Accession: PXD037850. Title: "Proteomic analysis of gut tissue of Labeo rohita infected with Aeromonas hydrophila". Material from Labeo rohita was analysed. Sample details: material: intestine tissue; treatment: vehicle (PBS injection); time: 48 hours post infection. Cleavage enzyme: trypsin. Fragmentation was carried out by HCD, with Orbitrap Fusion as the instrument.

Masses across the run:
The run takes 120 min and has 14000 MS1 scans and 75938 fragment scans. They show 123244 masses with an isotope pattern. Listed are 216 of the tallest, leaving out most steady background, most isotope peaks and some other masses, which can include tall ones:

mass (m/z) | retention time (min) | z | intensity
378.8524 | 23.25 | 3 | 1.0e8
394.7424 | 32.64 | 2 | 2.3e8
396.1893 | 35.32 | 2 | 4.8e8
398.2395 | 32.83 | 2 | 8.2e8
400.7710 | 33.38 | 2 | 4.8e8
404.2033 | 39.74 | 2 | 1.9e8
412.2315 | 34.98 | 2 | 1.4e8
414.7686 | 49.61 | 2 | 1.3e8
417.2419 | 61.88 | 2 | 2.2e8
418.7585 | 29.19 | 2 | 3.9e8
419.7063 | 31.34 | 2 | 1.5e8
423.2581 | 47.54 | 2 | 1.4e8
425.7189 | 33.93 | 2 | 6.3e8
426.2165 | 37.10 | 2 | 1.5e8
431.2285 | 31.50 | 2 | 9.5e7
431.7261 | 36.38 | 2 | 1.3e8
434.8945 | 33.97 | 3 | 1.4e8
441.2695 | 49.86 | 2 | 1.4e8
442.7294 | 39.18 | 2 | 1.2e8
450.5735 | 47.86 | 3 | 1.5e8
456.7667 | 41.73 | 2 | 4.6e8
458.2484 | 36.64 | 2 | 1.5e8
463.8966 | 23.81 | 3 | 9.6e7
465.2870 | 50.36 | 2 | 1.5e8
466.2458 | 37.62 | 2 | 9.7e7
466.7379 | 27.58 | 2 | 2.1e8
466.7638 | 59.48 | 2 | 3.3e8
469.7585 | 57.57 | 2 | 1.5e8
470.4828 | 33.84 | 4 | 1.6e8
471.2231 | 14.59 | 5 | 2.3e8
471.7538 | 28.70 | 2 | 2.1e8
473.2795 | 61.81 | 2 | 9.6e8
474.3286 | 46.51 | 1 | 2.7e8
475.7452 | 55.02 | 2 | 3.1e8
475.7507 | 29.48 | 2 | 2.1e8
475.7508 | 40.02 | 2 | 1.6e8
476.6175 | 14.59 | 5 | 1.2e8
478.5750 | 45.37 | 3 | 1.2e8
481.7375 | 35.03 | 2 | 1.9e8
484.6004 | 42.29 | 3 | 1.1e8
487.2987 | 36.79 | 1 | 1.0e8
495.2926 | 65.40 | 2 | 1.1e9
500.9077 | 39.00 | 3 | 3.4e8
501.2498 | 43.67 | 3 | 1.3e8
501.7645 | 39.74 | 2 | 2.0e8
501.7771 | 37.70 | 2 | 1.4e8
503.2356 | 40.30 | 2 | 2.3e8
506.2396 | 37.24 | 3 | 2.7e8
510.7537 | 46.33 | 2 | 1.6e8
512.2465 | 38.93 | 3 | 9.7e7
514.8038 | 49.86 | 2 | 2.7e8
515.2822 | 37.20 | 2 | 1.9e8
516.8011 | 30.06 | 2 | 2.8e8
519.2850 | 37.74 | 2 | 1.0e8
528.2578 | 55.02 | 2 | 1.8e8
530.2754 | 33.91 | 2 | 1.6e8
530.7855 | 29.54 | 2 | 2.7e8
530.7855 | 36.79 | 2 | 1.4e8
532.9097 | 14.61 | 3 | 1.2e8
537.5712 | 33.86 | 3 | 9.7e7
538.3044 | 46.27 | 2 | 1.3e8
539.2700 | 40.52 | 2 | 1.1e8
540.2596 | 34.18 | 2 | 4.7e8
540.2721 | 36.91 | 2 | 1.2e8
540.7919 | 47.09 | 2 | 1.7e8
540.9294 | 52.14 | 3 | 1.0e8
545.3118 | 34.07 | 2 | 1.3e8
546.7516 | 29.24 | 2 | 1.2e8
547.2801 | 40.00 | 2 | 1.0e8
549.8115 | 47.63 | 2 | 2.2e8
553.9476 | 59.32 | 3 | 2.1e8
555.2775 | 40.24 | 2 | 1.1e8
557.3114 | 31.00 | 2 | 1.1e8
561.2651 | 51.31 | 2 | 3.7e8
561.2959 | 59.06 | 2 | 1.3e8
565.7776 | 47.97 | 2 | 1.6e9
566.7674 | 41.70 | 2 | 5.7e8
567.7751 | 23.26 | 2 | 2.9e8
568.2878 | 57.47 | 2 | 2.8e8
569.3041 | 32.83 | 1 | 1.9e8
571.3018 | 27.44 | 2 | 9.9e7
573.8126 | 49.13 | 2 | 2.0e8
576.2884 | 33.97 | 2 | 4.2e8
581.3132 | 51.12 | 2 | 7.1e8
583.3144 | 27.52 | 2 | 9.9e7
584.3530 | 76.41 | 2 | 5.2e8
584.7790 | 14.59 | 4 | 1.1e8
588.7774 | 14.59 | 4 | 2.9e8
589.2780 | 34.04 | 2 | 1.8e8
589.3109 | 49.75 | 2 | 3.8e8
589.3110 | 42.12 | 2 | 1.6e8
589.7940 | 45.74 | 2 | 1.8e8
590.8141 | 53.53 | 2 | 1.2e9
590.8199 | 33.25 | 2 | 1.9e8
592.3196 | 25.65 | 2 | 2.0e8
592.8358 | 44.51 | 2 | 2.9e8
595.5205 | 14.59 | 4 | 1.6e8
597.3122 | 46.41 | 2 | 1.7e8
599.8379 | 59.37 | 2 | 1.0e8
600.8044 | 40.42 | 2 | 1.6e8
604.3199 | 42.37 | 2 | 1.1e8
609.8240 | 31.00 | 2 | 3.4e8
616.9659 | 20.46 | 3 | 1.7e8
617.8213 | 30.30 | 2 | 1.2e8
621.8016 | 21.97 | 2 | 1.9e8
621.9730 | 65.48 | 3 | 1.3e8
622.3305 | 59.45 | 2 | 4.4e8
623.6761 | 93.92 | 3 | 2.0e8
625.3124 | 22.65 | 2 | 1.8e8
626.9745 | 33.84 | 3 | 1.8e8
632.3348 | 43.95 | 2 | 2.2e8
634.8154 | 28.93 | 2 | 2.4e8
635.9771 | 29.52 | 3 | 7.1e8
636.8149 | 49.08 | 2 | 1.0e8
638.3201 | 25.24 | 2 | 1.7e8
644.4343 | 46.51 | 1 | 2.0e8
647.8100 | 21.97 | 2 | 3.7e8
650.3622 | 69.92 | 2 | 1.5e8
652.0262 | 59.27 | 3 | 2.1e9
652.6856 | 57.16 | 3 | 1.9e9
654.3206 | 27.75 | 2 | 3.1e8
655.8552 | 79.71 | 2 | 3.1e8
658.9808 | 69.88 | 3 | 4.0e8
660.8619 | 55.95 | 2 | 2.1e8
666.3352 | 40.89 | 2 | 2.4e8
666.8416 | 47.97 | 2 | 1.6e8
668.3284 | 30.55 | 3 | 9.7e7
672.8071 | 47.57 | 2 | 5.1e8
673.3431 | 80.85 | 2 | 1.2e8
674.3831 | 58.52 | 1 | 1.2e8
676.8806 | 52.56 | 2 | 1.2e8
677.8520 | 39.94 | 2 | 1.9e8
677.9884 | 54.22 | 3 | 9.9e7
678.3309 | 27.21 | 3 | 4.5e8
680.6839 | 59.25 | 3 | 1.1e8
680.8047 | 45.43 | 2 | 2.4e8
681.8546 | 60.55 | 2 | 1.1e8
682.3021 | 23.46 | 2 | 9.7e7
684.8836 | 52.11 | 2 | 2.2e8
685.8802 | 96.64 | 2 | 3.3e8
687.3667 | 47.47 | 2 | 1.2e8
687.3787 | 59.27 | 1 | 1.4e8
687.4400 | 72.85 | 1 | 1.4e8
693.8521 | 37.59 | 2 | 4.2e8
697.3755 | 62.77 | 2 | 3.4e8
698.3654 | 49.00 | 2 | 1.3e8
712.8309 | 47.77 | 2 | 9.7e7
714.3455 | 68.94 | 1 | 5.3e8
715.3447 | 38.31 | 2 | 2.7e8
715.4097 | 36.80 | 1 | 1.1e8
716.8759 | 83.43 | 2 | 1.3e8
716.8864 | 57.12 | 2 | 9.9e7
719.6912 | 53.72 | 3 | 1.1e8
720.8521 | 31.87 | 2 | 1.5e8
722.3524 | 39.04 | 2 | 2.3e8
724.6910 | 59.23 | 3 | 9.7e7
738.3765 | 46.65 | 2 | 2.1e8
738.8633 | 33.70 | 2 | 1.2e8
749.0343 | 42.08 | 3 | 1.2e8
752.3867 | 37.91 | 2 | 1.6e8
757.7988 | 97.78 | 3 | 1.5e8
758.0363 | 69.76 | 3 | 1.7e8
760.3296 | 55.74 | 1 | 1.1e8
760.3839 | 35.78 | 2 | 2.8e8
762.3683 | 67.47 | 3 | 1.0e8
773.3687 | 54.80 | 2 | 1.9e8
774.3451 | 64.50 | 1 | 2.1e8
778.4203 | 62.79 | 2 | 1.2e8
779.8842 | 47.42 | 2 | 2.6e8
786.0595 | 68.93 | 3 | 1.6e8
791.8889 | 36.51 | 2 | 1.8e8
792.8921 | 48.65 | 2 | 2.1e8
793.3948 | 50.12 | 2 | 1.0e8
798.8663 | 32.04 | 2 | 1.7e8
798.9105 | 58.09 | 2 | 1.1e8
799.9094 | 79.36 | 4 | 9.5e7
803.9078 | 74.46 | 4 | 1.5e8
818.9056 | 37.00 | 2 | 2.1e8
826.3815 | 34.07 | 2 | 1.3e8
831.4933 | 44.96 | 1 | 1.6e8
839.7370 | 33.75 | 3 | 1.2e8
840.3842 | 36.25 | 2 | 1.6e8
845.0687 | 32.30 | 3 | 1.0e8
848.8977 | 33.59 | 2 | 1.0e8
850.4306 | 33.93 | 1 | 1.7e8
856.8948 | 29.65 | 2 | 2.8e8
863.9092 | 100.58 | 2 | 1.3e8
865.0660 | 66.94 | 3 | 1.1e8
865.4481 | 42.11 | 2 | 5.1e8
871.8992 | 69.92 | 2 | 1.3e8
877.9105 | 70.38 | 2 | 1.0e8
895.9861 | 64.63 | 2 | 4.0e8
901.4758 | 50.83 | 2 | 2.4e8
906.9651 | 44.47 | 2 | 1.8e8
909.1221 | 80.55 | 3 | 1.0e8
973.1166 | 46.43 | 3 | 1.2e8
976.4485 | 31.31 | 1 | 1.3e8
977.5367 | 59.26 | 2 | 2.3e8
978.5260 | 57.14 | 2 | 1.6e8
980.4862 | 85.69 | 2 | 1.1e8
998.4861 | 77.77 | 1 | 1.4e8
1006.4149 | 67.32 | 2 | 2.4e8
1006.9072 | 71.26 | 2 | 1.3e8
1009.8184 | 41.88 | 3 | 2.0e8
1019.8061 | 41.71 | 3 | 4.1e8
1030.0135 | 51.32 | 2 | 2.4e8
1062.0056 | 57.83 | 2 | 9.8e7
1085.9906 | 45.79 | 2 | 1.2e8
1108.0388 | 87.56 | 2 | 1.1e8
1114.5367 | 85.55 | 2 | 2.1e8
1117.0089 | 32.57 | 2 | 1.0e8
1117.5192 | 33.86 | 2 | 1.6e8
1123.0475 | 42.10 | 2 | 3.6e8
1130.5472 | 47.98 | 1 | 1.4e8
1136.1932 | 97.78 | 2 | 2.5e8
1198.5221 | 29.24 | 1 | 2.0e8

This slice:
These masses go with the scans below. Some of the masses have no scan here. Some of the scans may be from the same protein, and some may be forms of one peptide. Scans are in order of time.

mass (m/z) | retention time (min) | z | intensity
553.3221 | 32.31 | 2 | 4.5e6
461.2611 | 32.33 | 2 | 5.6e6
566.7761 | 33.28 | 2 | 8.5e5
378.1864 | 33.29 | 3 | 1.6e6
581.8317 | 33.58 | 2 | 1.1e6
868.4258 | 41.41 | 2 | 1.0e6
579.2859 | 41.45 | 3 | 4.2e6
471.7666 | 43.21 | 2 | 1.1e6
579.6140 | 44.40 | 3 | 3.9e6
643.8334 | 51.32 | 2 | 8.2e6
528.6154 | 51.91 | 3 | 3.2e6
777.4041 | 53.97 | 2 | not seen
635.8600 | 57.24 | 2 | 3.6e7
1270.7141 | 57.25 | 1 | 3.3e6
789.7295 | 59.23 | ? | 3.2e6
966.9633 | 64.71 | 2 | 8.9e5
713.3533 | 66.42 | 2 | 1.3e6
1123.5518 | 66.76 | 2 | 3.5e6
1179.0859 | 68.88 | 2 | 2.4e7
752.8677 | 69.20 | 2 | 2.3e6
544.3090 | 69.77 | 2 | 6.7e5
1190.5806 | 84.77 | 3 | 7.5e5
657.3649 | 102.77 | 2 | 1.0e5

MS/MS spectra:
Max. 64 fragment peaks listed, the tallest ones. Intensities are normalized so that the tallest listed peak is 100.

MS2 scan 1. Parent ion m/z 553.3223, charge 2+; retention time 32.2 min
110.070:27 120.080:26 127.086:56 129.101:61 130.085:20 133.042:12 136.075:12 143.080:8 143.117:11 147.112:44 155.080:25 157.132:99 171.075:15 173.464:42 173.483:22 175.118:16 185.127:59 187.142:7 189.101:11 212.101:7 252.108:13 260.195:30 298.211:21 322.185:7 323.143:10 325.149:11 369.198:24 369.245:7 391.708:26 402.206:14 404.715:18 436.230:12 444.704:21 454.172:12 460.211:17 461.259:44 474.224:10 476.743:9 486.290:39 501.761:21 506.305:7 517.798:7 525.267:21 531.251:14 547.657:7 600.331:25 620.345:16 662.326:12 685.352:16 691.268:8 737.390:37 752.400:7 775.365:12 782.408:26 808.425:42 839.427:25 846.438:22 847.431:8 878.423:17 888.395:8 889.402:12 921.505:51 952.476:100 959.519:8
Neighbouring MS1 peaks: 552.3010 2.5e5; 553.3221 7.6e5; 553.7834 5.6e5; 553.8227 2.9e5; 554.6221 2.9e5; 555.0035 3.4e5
Fragment annotation:
147.11  y(1)
260.20  y(2)
486.29  y(4)
600.33  y(5)
737.39  y(6)
369.20  y(6)^2
808.43  y(7)
404.72  y(7)^2
921.51  y(8)
461.26  y(8)^2
517.80  y(9)^2
185.13  b(2)
298.21  b(3)
369.25  b(4)
506.31  b(5)
620.35  b(6)
846.44  b(8)
959.52  b(9)
129.10  y(1)-H2O
130.09  y(1)-NH3
157.13  a(2)
212.10  int NP
252.11  int HN
322.19  int LAH
323.14  int AHN
436.23  int LAHN
110.07  Imm-H
Ranked matches:
- AILAHNPEIK (confidence 0.99)

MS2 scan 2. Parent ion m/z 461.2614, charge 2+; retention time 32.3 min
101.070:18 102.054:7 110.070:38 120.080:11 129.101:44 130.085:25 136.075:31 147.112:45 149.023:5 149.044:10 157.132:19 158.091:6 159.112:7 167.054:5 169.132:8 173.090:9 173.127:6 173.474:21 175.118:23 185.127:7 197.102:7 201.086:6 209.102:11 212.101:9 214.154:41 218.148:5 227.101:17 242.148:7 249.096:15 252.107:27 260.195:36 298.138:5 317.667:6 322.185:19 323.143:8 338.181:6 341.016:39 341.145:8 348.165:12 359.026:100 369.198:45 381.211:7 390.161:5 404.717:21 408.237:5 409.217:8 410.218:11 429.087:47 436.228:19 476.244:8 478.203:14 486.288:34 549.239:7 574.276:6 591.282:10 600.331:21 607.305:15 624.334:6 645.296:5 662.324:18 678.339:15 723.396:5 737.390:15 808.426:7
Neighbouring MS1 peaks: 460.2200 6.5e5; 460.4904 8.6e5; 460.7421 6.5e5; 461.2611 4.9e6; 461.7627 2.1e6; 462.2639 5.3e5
Relative to scan 1, the neutral mass is about 184.12 Da lighter. The two peak together, so the shorter may have broken off the longer in the ion source. The peaks in common include that scan's y(1), y(2), y(4), y(5), y(6), y(6)^2, y(7) and y(7)^2. Shifted by that mass: that scan's b(4) to 185.13 (b(2) here), b(5) to 322.19 (b(3) here), b(6) to 436.23 (b(4) here), b(8) to 662.32 (b(6) here).
Fragment annotation:
147.11  y(1)
260.20  y(2)
486.29  y(4)
600.33  y(5)
737.39  y(6)
369.20  y(6)^2
808.43  y(7)
404.72  y(7)^2
185.13  b(2)
322.19  b(3)
436.23  b(4)
662.32  b(6)
129.10  y(1)-H2O
130.09  y(1)-NH3
645.30  b(6)-NH3
157.13  a(2)
323.14  int AHN
341.15  int NPE
478.20  int HNPE
102.05  Imm-E
110.07  Imm-H
Ranked matches:
- LAHNPEIK (confidence 0.99)

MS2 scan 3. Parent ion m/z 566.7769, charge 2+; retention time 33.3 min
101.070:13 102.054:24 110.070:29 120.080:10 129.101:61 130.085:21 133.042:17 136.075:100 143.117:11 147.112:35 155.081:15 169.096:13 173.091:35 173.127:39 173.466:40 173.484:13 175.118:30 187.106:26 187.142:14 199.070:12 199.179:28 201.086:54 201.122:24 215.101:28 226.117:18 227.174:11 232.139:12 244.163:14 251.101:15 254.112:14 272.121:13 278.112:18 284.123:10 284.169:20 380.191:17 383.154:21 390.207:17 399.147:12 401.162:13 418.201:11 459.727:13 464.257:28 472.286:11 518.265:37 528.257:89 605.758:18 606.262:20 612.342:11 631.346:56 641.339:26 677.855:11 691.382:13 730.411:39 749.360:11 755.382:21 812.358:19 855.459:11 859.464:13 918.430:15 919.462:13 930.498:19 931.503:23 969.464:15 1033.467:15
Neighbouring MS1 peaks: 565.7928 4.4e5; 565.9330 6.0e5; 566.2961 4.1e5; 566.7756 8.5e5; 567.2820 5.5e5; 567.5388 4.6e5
Fragment annotation:
147.11  y(1)
284.17  y(2)
528.26  y(4)
641.34  y(5)
755.38  y(6)
459.73  y(7)^2
1033.47  y(8)
215.10  b(2)
129.10  y(1)-H2O
130.09  y(1)-NH3
464.26  y(4)-CH4SO
691.38  y(6)-CH4SO
187.11  a(2)
110.07  Imm-H
136.08  Imm-Y
Ranked matches:
- VDYNLPM(+15.99)HK (confidence 0.99)

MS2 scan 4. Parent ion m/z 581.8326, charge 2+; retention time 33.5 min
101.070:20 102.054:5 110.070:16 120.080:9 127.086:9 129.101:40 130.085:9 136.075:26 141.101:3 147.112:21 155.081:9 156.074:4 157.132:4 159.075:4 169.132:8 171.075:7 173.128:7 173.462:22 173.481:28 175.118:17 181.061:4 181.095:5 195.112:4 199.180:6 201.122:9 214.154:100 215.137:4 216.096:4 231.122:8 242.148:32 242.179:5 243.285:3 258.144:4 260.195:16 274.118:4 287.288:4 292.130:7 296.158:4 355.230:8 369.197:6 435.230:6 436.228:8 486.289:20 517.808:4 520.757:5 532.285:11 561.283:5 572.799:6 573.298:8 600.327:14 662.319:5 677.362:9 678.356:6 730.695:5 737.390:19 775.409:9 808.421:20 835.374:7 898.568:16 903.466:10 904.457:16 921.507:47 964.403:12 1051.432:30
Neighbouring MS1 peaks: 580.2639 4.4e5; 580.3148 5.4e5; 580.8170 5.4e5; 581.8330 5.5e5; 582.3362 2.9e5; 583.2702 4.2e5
Relative to scan 1, the neutral mass is about 57.02 Da heavier. The peaks in common include that scan's y(2), y(4), y(5), y(6), y(6)^2, y(7), y(8) and y(9)^2. Moved by the same mass: scan 1's b(2) to 242.15, b(3) to 355.23, b(6) to 677.36, b(8) to 903.47.
Fragment annotation:
147.11  y(1)
260.20  y(2)
486.29  y(4)
600.33  y(5)
737.39  y(6)
369.20  y(6)^2
808.42  y(7)
921.51  y(8)
517.81  y(9)^2
242.15  b(2)
355.23  b(3)
677.36  b(6)
903.47  b(8)
129.10  y(1)-H2O
130.09  y(1)-NH3
101.07  a(1)
214.15  a(2)
436.23  int LAHN
102.05  Imm-E
110.07  Imm-H
Ranked matches:
- (+57.02)-AILAHNPEIK (confidence 0.85)
- other (confidence 0.15)

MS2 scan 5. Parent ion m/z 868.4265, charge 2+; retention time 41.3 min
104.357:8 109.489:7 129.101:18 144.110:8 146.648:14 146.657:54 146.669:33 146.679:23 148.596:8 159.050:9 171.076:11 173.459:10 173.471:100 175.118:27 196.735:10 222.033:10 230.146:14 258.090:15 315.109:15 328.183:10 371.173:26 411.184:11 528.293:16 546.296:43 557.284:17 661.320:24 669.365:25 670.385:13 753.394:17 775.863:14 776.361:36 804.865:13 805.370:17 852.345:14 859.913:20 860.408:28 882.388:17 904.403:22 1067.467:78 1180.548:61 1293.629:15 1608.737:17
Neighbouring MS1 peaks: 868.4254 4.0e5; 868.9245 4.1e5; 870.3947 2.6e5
Fragment annotation:
175.12  y(1)
546.30  y(5)
661.32  y(6)
904.40  y(8)
1067.47  y(9)
1180.55  y(10)
1293.63  y(11)
775.86  y(13)^2
669.37  b(6)
859.91  parent-NH3^2
315.11  int GPC(+57.02)
371.17  int PC(+57.02)I
860.41  parent-NH3^2 isotope
Ranked matches:
- KGPC(+57.02)IIYNEDNGVTR (confidence 0.99)

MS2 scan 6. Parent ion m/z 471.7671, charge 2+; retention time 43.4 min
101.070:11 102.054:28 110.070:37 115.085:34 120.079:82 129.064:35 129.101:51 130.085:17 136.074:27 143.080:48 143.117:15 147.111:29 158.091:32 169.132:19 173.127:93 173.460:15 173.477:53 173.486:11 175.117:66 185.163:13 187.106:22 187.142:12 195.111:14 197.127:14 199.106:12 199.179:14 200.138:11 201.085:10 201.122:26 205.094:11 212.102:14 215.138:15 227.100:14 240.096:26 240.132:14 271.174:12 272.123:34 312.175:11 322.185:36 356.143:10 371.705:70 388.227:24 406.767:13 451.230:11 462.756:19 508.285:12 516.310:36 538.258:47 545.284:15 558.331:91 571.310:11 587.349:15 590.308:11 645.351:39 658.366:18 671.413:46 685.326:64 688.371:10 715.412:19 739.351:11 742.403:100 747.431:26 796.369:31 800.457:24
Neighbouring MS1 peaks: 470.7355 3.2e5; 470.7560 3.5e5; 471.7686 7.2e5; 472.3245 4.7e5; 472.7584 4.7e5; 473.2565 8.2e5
Fragment annotation:
175.12  y(1)
516.31  y(4)
645.35  y(5)
742.40  y(6)
371.71  y(6)^2
201.12  b(2)
158.09  y(1)-NH3
173.13  a(2)
462.76  parent-H2O^2
356.14  int PEE
102.05  Imm-E
Ranked matches:
- TVPEELVR (confidence 0.98)

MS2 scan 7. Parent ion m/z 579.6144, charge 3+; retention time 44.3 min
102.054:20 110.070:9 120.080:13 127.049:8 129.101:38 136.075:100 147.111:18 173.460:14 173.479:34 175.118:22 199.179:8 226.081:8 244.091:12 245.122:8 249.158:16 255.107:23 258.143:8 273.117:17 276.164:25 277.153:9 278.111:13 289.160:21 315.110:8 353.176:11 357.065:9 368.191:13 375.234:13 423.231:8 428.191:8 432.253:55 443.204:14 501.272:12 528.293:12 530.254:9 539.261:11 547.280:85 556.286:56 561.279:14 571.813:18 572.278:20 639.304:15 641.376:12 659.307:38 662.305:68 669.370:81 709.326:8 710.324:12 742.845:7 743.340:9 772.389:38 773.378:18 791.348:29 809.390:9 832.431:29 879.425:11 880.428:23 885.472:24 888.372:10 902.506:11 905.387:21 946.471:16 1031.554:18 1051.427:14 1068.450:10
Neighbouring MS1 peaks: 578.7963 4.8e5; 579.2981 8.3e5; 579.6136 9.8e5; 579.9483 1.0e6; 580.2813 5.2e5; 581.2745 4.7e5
Relative to scan 5, the neutral mass is about 0.98 Da heavier. Recurring here: scan 5's b(6) and y(1). Shifted by that mass: that scan's y(5) to 547.28, y(6) to 662.31, y(8) to 905.39, y(9) to 1068.45.
Fragment annotation:
175.12  y(1)
276.16  y(2)
375.23  y(3)
432.25  y(4)
547.28  y(5)
662.31  y(6)
791.35  y(7)
905.39  y(8)
1068.45  y(9)
443.20  b(4)
556.29  b(5)
669.37  b(6)
832.43  b(7)
946.47  b(8)
530.25  y(5)-NH3
1051.43  y(9)-NH3
639.30  y(11)-NH3^2
539.26  b(5)-NH3
528.29  a(5)
641.38  a(6)
226.08  int NE-H2O
244.09  int NE
249.16  int IY-CO
258.14  int GVT
277.15  int IY
278.11  int YN
315.11  int GPC(+57.02)
428.19  int GPC(+57.02)I
102.05  Imm-E
136.08  Imm-Y
Ranked matches:
- KGPC(+57.02)IIYNEDN(+0.98)GVTR (confidence 0.99)

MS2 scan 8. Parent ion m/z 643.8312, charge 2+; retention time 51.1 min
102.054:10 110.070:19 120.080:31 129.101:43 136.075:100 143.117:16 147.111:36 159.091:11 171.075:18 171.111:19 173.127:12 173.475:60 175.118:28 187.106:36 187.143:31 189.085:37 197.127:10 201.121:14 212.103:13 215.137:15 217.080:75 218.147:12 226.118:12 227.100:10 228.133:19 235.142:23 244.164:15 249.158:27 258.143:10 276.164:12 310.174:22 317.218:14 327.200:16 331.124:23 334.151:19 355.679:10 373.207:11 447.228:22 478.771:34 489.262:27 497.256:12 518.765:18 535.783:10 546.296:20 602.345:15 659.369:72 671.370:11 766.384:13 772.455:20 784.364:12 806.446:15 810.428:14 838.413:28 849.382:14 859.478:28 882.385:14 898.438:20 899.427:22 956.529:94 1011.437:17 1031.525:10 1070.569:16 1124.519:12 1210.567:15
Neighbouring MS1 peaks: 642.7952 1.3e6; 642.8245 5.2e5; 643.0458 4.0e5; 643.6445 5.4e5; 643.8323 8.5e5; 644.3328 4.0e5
Fragment annotation:
147.11  y(1)
218.15  y(2)
317.22  y(3)
489.26  y(5)
602.35  y(6)
659.37  y(7)
772.46  y(8)
859.48  y(9)
956.53  y(10)
478.77  y(10)^2
1070.57  y(11)
535.78  y(11)^2
217.08  b(2)
331.12  b(3)
129.10  y(1)-H2O
201.12  y(2)-NH3
189.09  a(2)
228.13  int GIG
258.14  int SLG
102.05  Imm-E
Ranked matches:
- SENPSLGIGDVAK (confidence 0.99)

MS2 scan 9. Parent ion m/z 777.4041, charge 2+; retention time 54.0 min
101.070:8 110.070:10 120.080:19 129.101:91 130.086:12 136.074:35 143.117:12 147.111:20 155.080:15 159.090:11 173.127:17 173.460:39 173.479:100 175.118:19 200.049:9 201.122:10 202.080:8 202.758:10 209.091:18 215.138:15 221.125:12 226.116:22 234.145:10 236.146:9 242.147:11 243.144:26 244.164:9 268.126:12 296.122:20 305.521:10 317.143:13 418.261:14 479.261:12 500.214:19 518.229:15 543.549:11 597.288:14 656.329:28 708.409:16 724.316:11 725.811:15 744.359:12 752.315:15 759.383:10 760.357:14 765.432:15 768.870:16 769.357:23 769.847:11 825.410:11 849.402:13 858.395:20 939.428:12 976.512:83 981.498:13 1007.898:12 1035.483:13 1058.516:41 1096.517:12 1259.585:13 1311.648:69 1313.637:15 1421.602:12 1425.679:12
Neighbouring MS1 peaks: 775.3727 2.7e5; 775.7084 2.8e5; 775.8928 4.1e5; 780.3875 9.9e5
Fragment annotation:
147.11  y(1)
234.15  y(2)
597.29  y(5)
744.36  y(6)
858.40  y(7)
1058.52  y(9)
1311.65  y(12)
656.33  y(12)^2
1425.68  y(13)
243.14  b(2)
479.26  b(9)^2
129.10  y(1)-H2O
130.09  y(1)-NH3
226.12  b(2)-NH3
120.08  Imm-F
Ranked matches:
- KNPGVTVNFSEFSK (confidence 0.99)

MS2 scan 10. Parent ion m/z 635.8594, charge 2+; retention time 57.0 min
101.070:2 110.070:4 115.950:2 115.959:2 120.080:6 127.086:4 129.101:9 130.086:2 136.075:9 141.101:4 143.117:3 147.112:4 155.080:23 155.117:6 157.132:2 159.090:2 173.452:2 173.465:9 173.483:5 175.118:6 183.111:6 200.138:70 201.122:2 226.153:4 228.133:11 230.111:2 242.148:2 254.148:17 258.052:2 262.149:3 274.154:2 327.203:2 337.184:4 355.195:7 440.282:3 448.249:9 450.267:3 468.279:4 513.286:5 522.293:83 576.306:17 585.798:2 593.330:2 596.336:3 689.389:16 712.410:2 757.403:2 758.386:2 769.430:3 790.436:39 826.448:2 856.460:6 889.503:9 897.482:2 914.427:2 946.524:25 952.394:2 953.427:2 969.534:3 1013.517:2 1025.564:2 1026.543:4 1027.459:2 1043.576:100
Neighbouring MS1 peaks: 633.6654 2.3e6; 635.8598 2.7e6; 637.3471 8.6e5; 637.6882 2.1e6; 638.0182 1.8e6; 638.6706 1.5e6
Fragment annotation:
175.12  y(1)
262.15  y(2)
448.25  y(4)
576.31  y(5)
689.39  y(6)
790.44  y(7)
889.50  y(8)
946.52  y(9)
1043.58  y(10)
522.29  y(10)^2
228.13  b(2)
1025.56  y(10)-H2O
1026.54  y(10)-NH3
513.29  y(10)-H2O^2
200.14  a(2)
127.09  int PG-CO
155.08  int PG
183.11  int VT-H2O
201.12  int VT
242.15  int LQ
254.15  int PGV
355.20  int PGVT
468.28  int PGVTL
596.34  int PGVTLQ
101.07  Imm-Q
Ranked matches:
- NIPGVTLQSVSR (confidence 0.99)

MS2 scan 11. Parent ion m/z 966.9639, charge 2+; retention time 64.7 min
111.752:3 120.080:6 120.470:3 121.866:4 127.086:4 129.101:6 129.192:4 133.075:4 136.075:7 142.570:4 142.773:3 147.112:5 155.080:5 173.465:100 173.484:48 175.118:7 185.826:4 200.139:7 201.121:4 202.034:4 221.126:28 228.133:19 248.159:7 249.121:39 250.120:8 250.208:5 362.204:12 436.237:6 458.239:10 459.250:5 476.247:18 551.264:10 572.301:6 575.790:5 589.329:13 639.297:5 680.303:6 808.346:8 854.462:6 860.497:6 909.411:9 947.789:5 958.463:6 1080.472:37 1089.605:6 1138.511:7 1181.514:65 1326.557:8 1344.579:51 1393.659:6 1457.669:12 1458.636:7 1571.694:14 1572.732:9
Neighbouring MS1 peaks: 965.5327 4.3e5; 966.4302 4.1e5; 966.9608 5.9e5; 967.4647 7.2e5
Fragment annotation:
147.11  y(1)
248.16  y(2)
436.24  y(4)
551.26  y(5)
680.30  y(6)
909.41  y(8)
1080.47  y(10)
1181.51  y(11)
1344.58  y(12)
1457.67  y(13)
1571.69  y(14)
249.12  b(2)
362.20  b(3)
476.25  b(4)
589.33  b(5)
129.10  y(1)-H2O
458.24  b(4)-H2O
572.30  b(5)-NH3
221.13  a(2)
200.14  int IN-CO
228.13  int IN
120.08  Imm-F
136.08  Imm-Y
Ranked matches:
- TFINLYTGNTQEDSTTK (confidence 0.99)

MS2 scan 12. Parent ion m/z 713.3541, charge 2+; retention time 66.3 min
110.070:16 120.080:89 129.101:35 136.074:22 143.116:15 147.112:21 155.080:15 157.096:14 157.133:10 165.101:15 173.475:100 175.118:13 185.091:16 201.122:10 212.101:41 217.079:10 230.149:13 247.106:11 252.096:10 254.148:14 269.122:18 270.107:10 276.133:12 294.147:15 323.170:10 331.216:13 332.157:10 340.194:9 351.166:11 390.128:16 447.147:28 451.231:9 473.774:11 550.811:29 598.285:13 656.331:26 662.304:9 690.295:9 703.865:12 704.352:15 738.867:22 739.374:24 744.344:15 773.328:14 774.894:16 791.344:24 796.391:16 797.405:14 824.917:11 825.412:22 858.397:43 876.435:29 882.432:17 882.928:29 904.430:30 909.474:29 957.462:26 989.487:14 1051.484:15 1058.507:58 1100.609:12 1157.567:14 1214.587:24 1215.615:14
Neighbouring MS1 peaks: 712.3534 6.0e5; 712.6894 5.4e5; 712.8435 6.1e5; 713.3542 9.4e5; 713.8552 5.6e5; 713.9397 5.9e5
Relative to scan 9, the neutral mass is about 128.10 Da lighter. Shared peaks include that scan's y(1), y(6), y(7), y(9) and y(12)^2.
Fragment annotation:
147.11  y(1)
744.34  y(6)
858.40  y(7)
957.46  y(8)
1058.51  y(9)
1157.57  y(10)
1214.59  y(11)
656.33  y(12)^2
212.10  b(2)
269.12  b(3)
129.10  y(1)-H2O
252.10  b(3)-NH3
351.17  b(4)-NH3
451.23  b(5)-H2O
704.35  parent-H2O^2
254.15  int PGV
120.08  Imm-F
Ranked matches:
- NPGVTVNFSEFSK (confidence 0.99)

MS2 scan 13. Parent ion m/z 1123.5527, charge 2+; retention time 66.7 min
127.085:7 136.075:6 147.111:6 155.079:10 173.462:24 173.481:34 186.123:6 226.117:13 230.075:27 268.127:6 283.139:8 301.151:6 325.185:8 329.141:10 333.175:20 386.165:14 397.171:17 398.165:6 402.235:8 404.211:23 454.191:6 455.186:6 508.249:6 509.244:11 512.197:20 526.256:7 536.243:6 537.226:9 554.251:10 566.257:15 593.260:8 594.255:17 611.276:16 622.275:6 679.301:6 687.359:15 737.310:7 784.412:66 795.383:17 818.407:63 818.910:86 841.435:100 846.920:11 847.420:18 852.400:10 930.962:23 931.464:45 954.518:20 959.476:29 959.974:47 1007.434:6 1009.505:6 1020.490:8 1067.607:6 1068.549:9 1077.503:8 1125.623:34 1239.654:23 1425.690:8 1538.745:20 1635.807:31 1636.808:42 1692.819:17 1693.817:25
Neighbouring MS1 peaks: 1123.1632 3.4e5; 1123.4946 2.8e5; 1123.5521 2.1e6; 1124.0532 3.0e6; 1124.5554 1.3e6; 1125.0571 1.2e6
Fragment annotation: none made
Ranked matches: unknown

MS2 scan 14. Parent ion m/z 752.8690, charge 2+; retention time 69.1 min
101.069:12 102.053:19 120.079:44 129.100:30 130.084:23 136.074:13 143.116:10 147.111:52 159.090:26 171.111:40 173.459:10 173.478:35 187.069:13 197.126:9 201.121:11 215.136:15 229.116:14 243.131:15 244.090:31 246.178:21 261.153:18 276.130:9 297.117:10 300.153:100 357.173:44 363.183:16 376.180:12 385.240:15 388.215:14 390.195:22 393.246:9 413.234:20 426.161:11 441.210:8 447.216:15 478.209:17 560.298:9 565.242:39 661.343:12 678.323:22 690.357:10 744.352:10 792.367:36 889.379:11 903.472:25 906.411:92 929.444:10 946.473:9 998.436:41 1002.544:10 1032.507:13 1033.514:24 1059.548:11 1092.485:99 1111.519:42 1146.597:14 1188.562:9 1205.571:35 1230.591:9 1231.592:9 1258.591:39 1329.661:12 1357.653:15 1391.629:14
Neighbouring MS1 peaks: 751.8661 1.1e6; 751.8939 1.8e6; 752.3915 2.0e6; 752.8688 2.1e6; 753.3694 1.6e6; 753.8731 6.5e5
Fragment annotation:
147.11  y(1)
363.18  y(3)
478.21  y(4)
565.24  y(5)
678.32  y(6)
792.37  y(7)
906.41  y(8)
1092.49  y(9)
1205.57  y(10)
1391.63  y(12)
171.11  b(2)
300.15  b(3)
413.23  b(4)
129.10  y(1)-H2O
130.08  y(1)-NH3
889.38  y(8)-NH3
143.12  a(2)
385.24  a(4)
744.35  parent-NH3^2
187.07  int GE
201.12  int LS
215.14  int EL-CO
243.13  int EL
102.05  Imm-E
159.09  Imm-W
Ranked matches:
- LGELWNNLSDSEK (confidence 0.99)
Apparently also in the isolation window: LDQLEELTLADNK [z=2] - b(2) 229.12, y(2) 261.15, b(3) 357.17, y(3) 376.18, y(4) 447.22, y(5) 560.30, y(6) 661.34, y(8) 903.47, y(9) 1032.51

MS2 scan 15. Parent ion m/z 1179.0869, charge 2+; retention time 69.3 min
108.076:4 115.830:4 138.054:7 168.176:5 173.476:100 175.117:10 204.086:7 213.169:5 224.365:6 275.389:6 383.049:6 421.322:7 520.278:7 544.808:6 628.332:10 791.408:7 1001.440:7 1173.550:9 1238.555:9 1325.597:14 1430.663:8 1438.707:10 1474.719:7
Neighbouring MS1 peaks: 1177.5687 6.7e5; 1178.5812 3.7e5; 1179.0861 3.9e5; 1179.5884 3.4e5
Fragment annotation: none made
Ranked matches: no confident match

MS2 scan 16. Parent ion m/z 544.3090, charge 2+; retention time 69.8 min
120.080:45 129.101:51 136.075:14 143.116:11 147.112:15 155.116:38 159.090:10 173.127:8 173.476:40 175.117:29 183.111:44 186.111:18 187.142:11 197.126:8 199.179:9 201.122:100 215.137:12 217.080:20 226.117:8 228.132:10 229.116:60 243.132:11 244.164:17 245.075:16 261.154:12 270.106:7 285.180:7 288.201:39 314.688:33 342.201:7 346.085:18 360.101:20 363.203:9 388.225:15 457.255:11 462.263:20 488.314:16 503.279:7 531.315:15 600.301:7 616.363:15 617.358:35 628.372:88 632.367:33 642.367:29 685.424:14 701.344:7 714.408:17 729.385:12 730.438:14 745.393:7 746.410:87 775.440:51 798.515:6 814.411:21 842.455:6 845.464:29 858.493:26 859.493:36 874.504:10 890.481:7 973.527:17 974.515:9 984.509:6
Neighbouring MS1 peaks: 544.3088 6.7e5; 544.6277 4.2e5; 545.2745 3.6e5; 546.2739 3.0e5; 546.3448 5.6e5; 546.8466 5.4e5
Fragment annotation:
175.12  y(1)
462.26  y(4)
632.37  y(6)
746.41  y(7)
859.49  y(8)
229.12  b(2)
342.20  b(3)
729.39  y(7)-NH3
201.12  a(2)
Ranked matches:
- DLINGLTSVR (confidence 0.85)
- other (confidence 0.15)

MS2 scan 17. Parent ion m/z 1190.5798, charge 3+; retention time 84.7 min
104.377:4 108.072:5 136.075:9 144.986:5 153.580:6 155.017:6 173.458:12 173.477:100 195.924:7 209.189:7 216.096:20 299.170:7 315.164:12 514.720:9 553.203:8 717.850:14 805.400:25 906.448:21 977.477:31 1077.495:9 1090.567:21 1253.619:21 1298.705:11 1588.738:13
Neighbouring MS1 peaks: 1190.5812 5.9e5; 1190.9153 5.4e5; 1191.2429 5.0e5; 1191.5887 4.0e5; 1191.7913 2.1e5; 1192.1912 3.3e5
Fragment annotation:
805.40  y(8)
906.45  y(9)
977.48  y(10)
1090.57  y(11)
1253.62  y(12)
1588.74  y(15)
216.10  b(2)
315.16  b(3)
717.85  b(15)^2
136.08  Imm-Y
Ranked matches:
- TNVANFPGHAGPVTAIAFSEN(+0.98)GYYLATGAQDSSLK (confidence 0.90)

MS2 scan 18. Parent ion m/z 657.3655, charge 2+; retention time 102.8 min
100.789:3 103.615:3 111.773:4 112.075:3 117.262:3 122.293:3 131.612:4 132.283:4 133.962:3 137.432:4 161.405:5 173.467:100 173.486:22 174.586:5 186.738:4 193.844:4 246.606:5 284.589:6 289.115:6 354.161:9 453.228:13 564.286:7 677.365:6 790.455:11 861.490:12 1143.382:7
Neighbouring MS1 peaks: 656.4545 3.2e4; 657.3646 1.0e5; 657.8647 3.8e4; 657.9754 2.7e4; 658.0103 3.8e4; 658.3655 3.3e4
Fragment annotation:
564.29  y(5)
677.37  y(6)
790.46  y(7)
861.49  y(8)
354.16  b(3)
453.23  b(4)
Ranked matches:
- (-17.03)-QEIVALLNGFAR (confidence 0.90)

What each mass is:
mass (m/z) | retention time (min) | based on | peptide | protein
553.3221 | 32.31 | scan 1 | AILAHNPEIK | 60S ribosomal L4 (A0A498MG21)
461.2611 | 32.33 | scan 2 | LAHNPEIK | 60S ribosomal L4 (A0A498MG21)
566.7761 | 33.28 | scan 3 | VDYNLPM(+15.99)HK | 60S ribosomal L4 (A0A498MG21)
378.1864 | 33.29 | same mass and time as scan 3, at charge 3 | VDYNLPM(+15.99)HK | 60S ribosomal L4 (A0A498MG21)
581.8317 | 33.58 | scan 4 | (+57.02)-AILAHNPEIK | 60S ribosomal L4 (A0A498MG21)
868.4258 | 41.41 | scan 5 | KGPC(+57.02)IIYNEDNGVTR | 60S ribosomal L4 (A0A498MG21)
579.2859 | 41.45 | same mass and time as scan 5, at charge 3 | KGPC(+57.02)IIYNEDNGVTR | 60S ribosomal L4 (A0A498MG21)
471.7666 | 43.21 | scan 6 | TVPEELVR | Multifunctional fusion protein (A0A498N4E6)
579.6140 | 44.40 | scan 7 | KGPC(+57.02)IIYNEDN(+0.98)GVTR | 60S ribosomal L4 (A0A498MG21)
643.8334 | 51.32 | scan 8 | SENPSLGIGDVAK | High mobility group protein B3 (A0ABQ8LK49)
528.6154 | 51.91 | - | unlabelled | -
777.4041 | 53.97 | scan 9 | KNPGVTVNFSEFSK | High mobility group protein B3 (A0ABQ8LK49)
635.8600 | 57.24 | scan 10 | NIPGVTLQSVSR | 60S ribosomal L4 (A0A498MG21)
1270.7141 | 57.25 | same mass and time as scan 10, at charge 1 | NIPGVTLQSVSR | 60S ribosomal L4 (A0A498MG21)
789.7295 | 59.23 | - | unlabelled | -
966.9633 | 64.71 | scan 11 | TFINLYTGNTQEDSTTK | ERO1 beta isoform X1 (A0A498MXQ8)
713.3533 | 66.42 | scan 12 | NPGVTVNFSEFSK | High mobility group protein B3 (A0ABQ8LK49)
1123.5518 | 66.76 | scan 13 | unlabelled | -
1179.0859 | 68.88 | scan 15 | unlabelled | -
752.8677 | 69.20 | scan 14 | LGELWNNLSDSEK | High mobility group protein B3 (A0ABQ8LK49)
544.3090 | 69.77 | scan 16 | DLINGLTSVR | -
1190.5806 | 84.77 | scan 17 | TNVANFPGHAGPVTAIAFSEN(+0.98)GYYLATGAQDSSLK | Multifunctional fusion protein (A0A498N4E6)
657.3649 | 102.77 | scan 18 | (-17.03)-QEIVALLNGFAR | ERO1 beta isoform X1 (A0A498MXQ8)

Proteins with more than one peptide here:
- Scans 1, 2, 3, 4, 5, 7 and 10: 5 peptides of 60S ribosomal L4 (ROHU_036962, A0A498MG21). These scans cover residues 205-219, 223-234, 275-283 and 339-348 of its 375 residues.
- Scans 6 and 17: 2 peptides of Multifunctional fusion protein (ROHU_022573, A0A498N4E6). These scans cover residues 1824-1831 and 1985-2019 of its 2106 residues.
- Scans 8, 9, 12 and 14: 4 peptides of High mobility group protein B3 (H4Q32_019059, A0ABQ8LK49). These scans cover residues 30-43, 114-126 and 128-140 of its 202 residues.
- Scans 11 and 18: 2 peptides of ERO1 beta isoform X1 (ROHU_023143, A0A498MXQ8). These scans cover residues 277-293 and 361-372 of its 391 residues.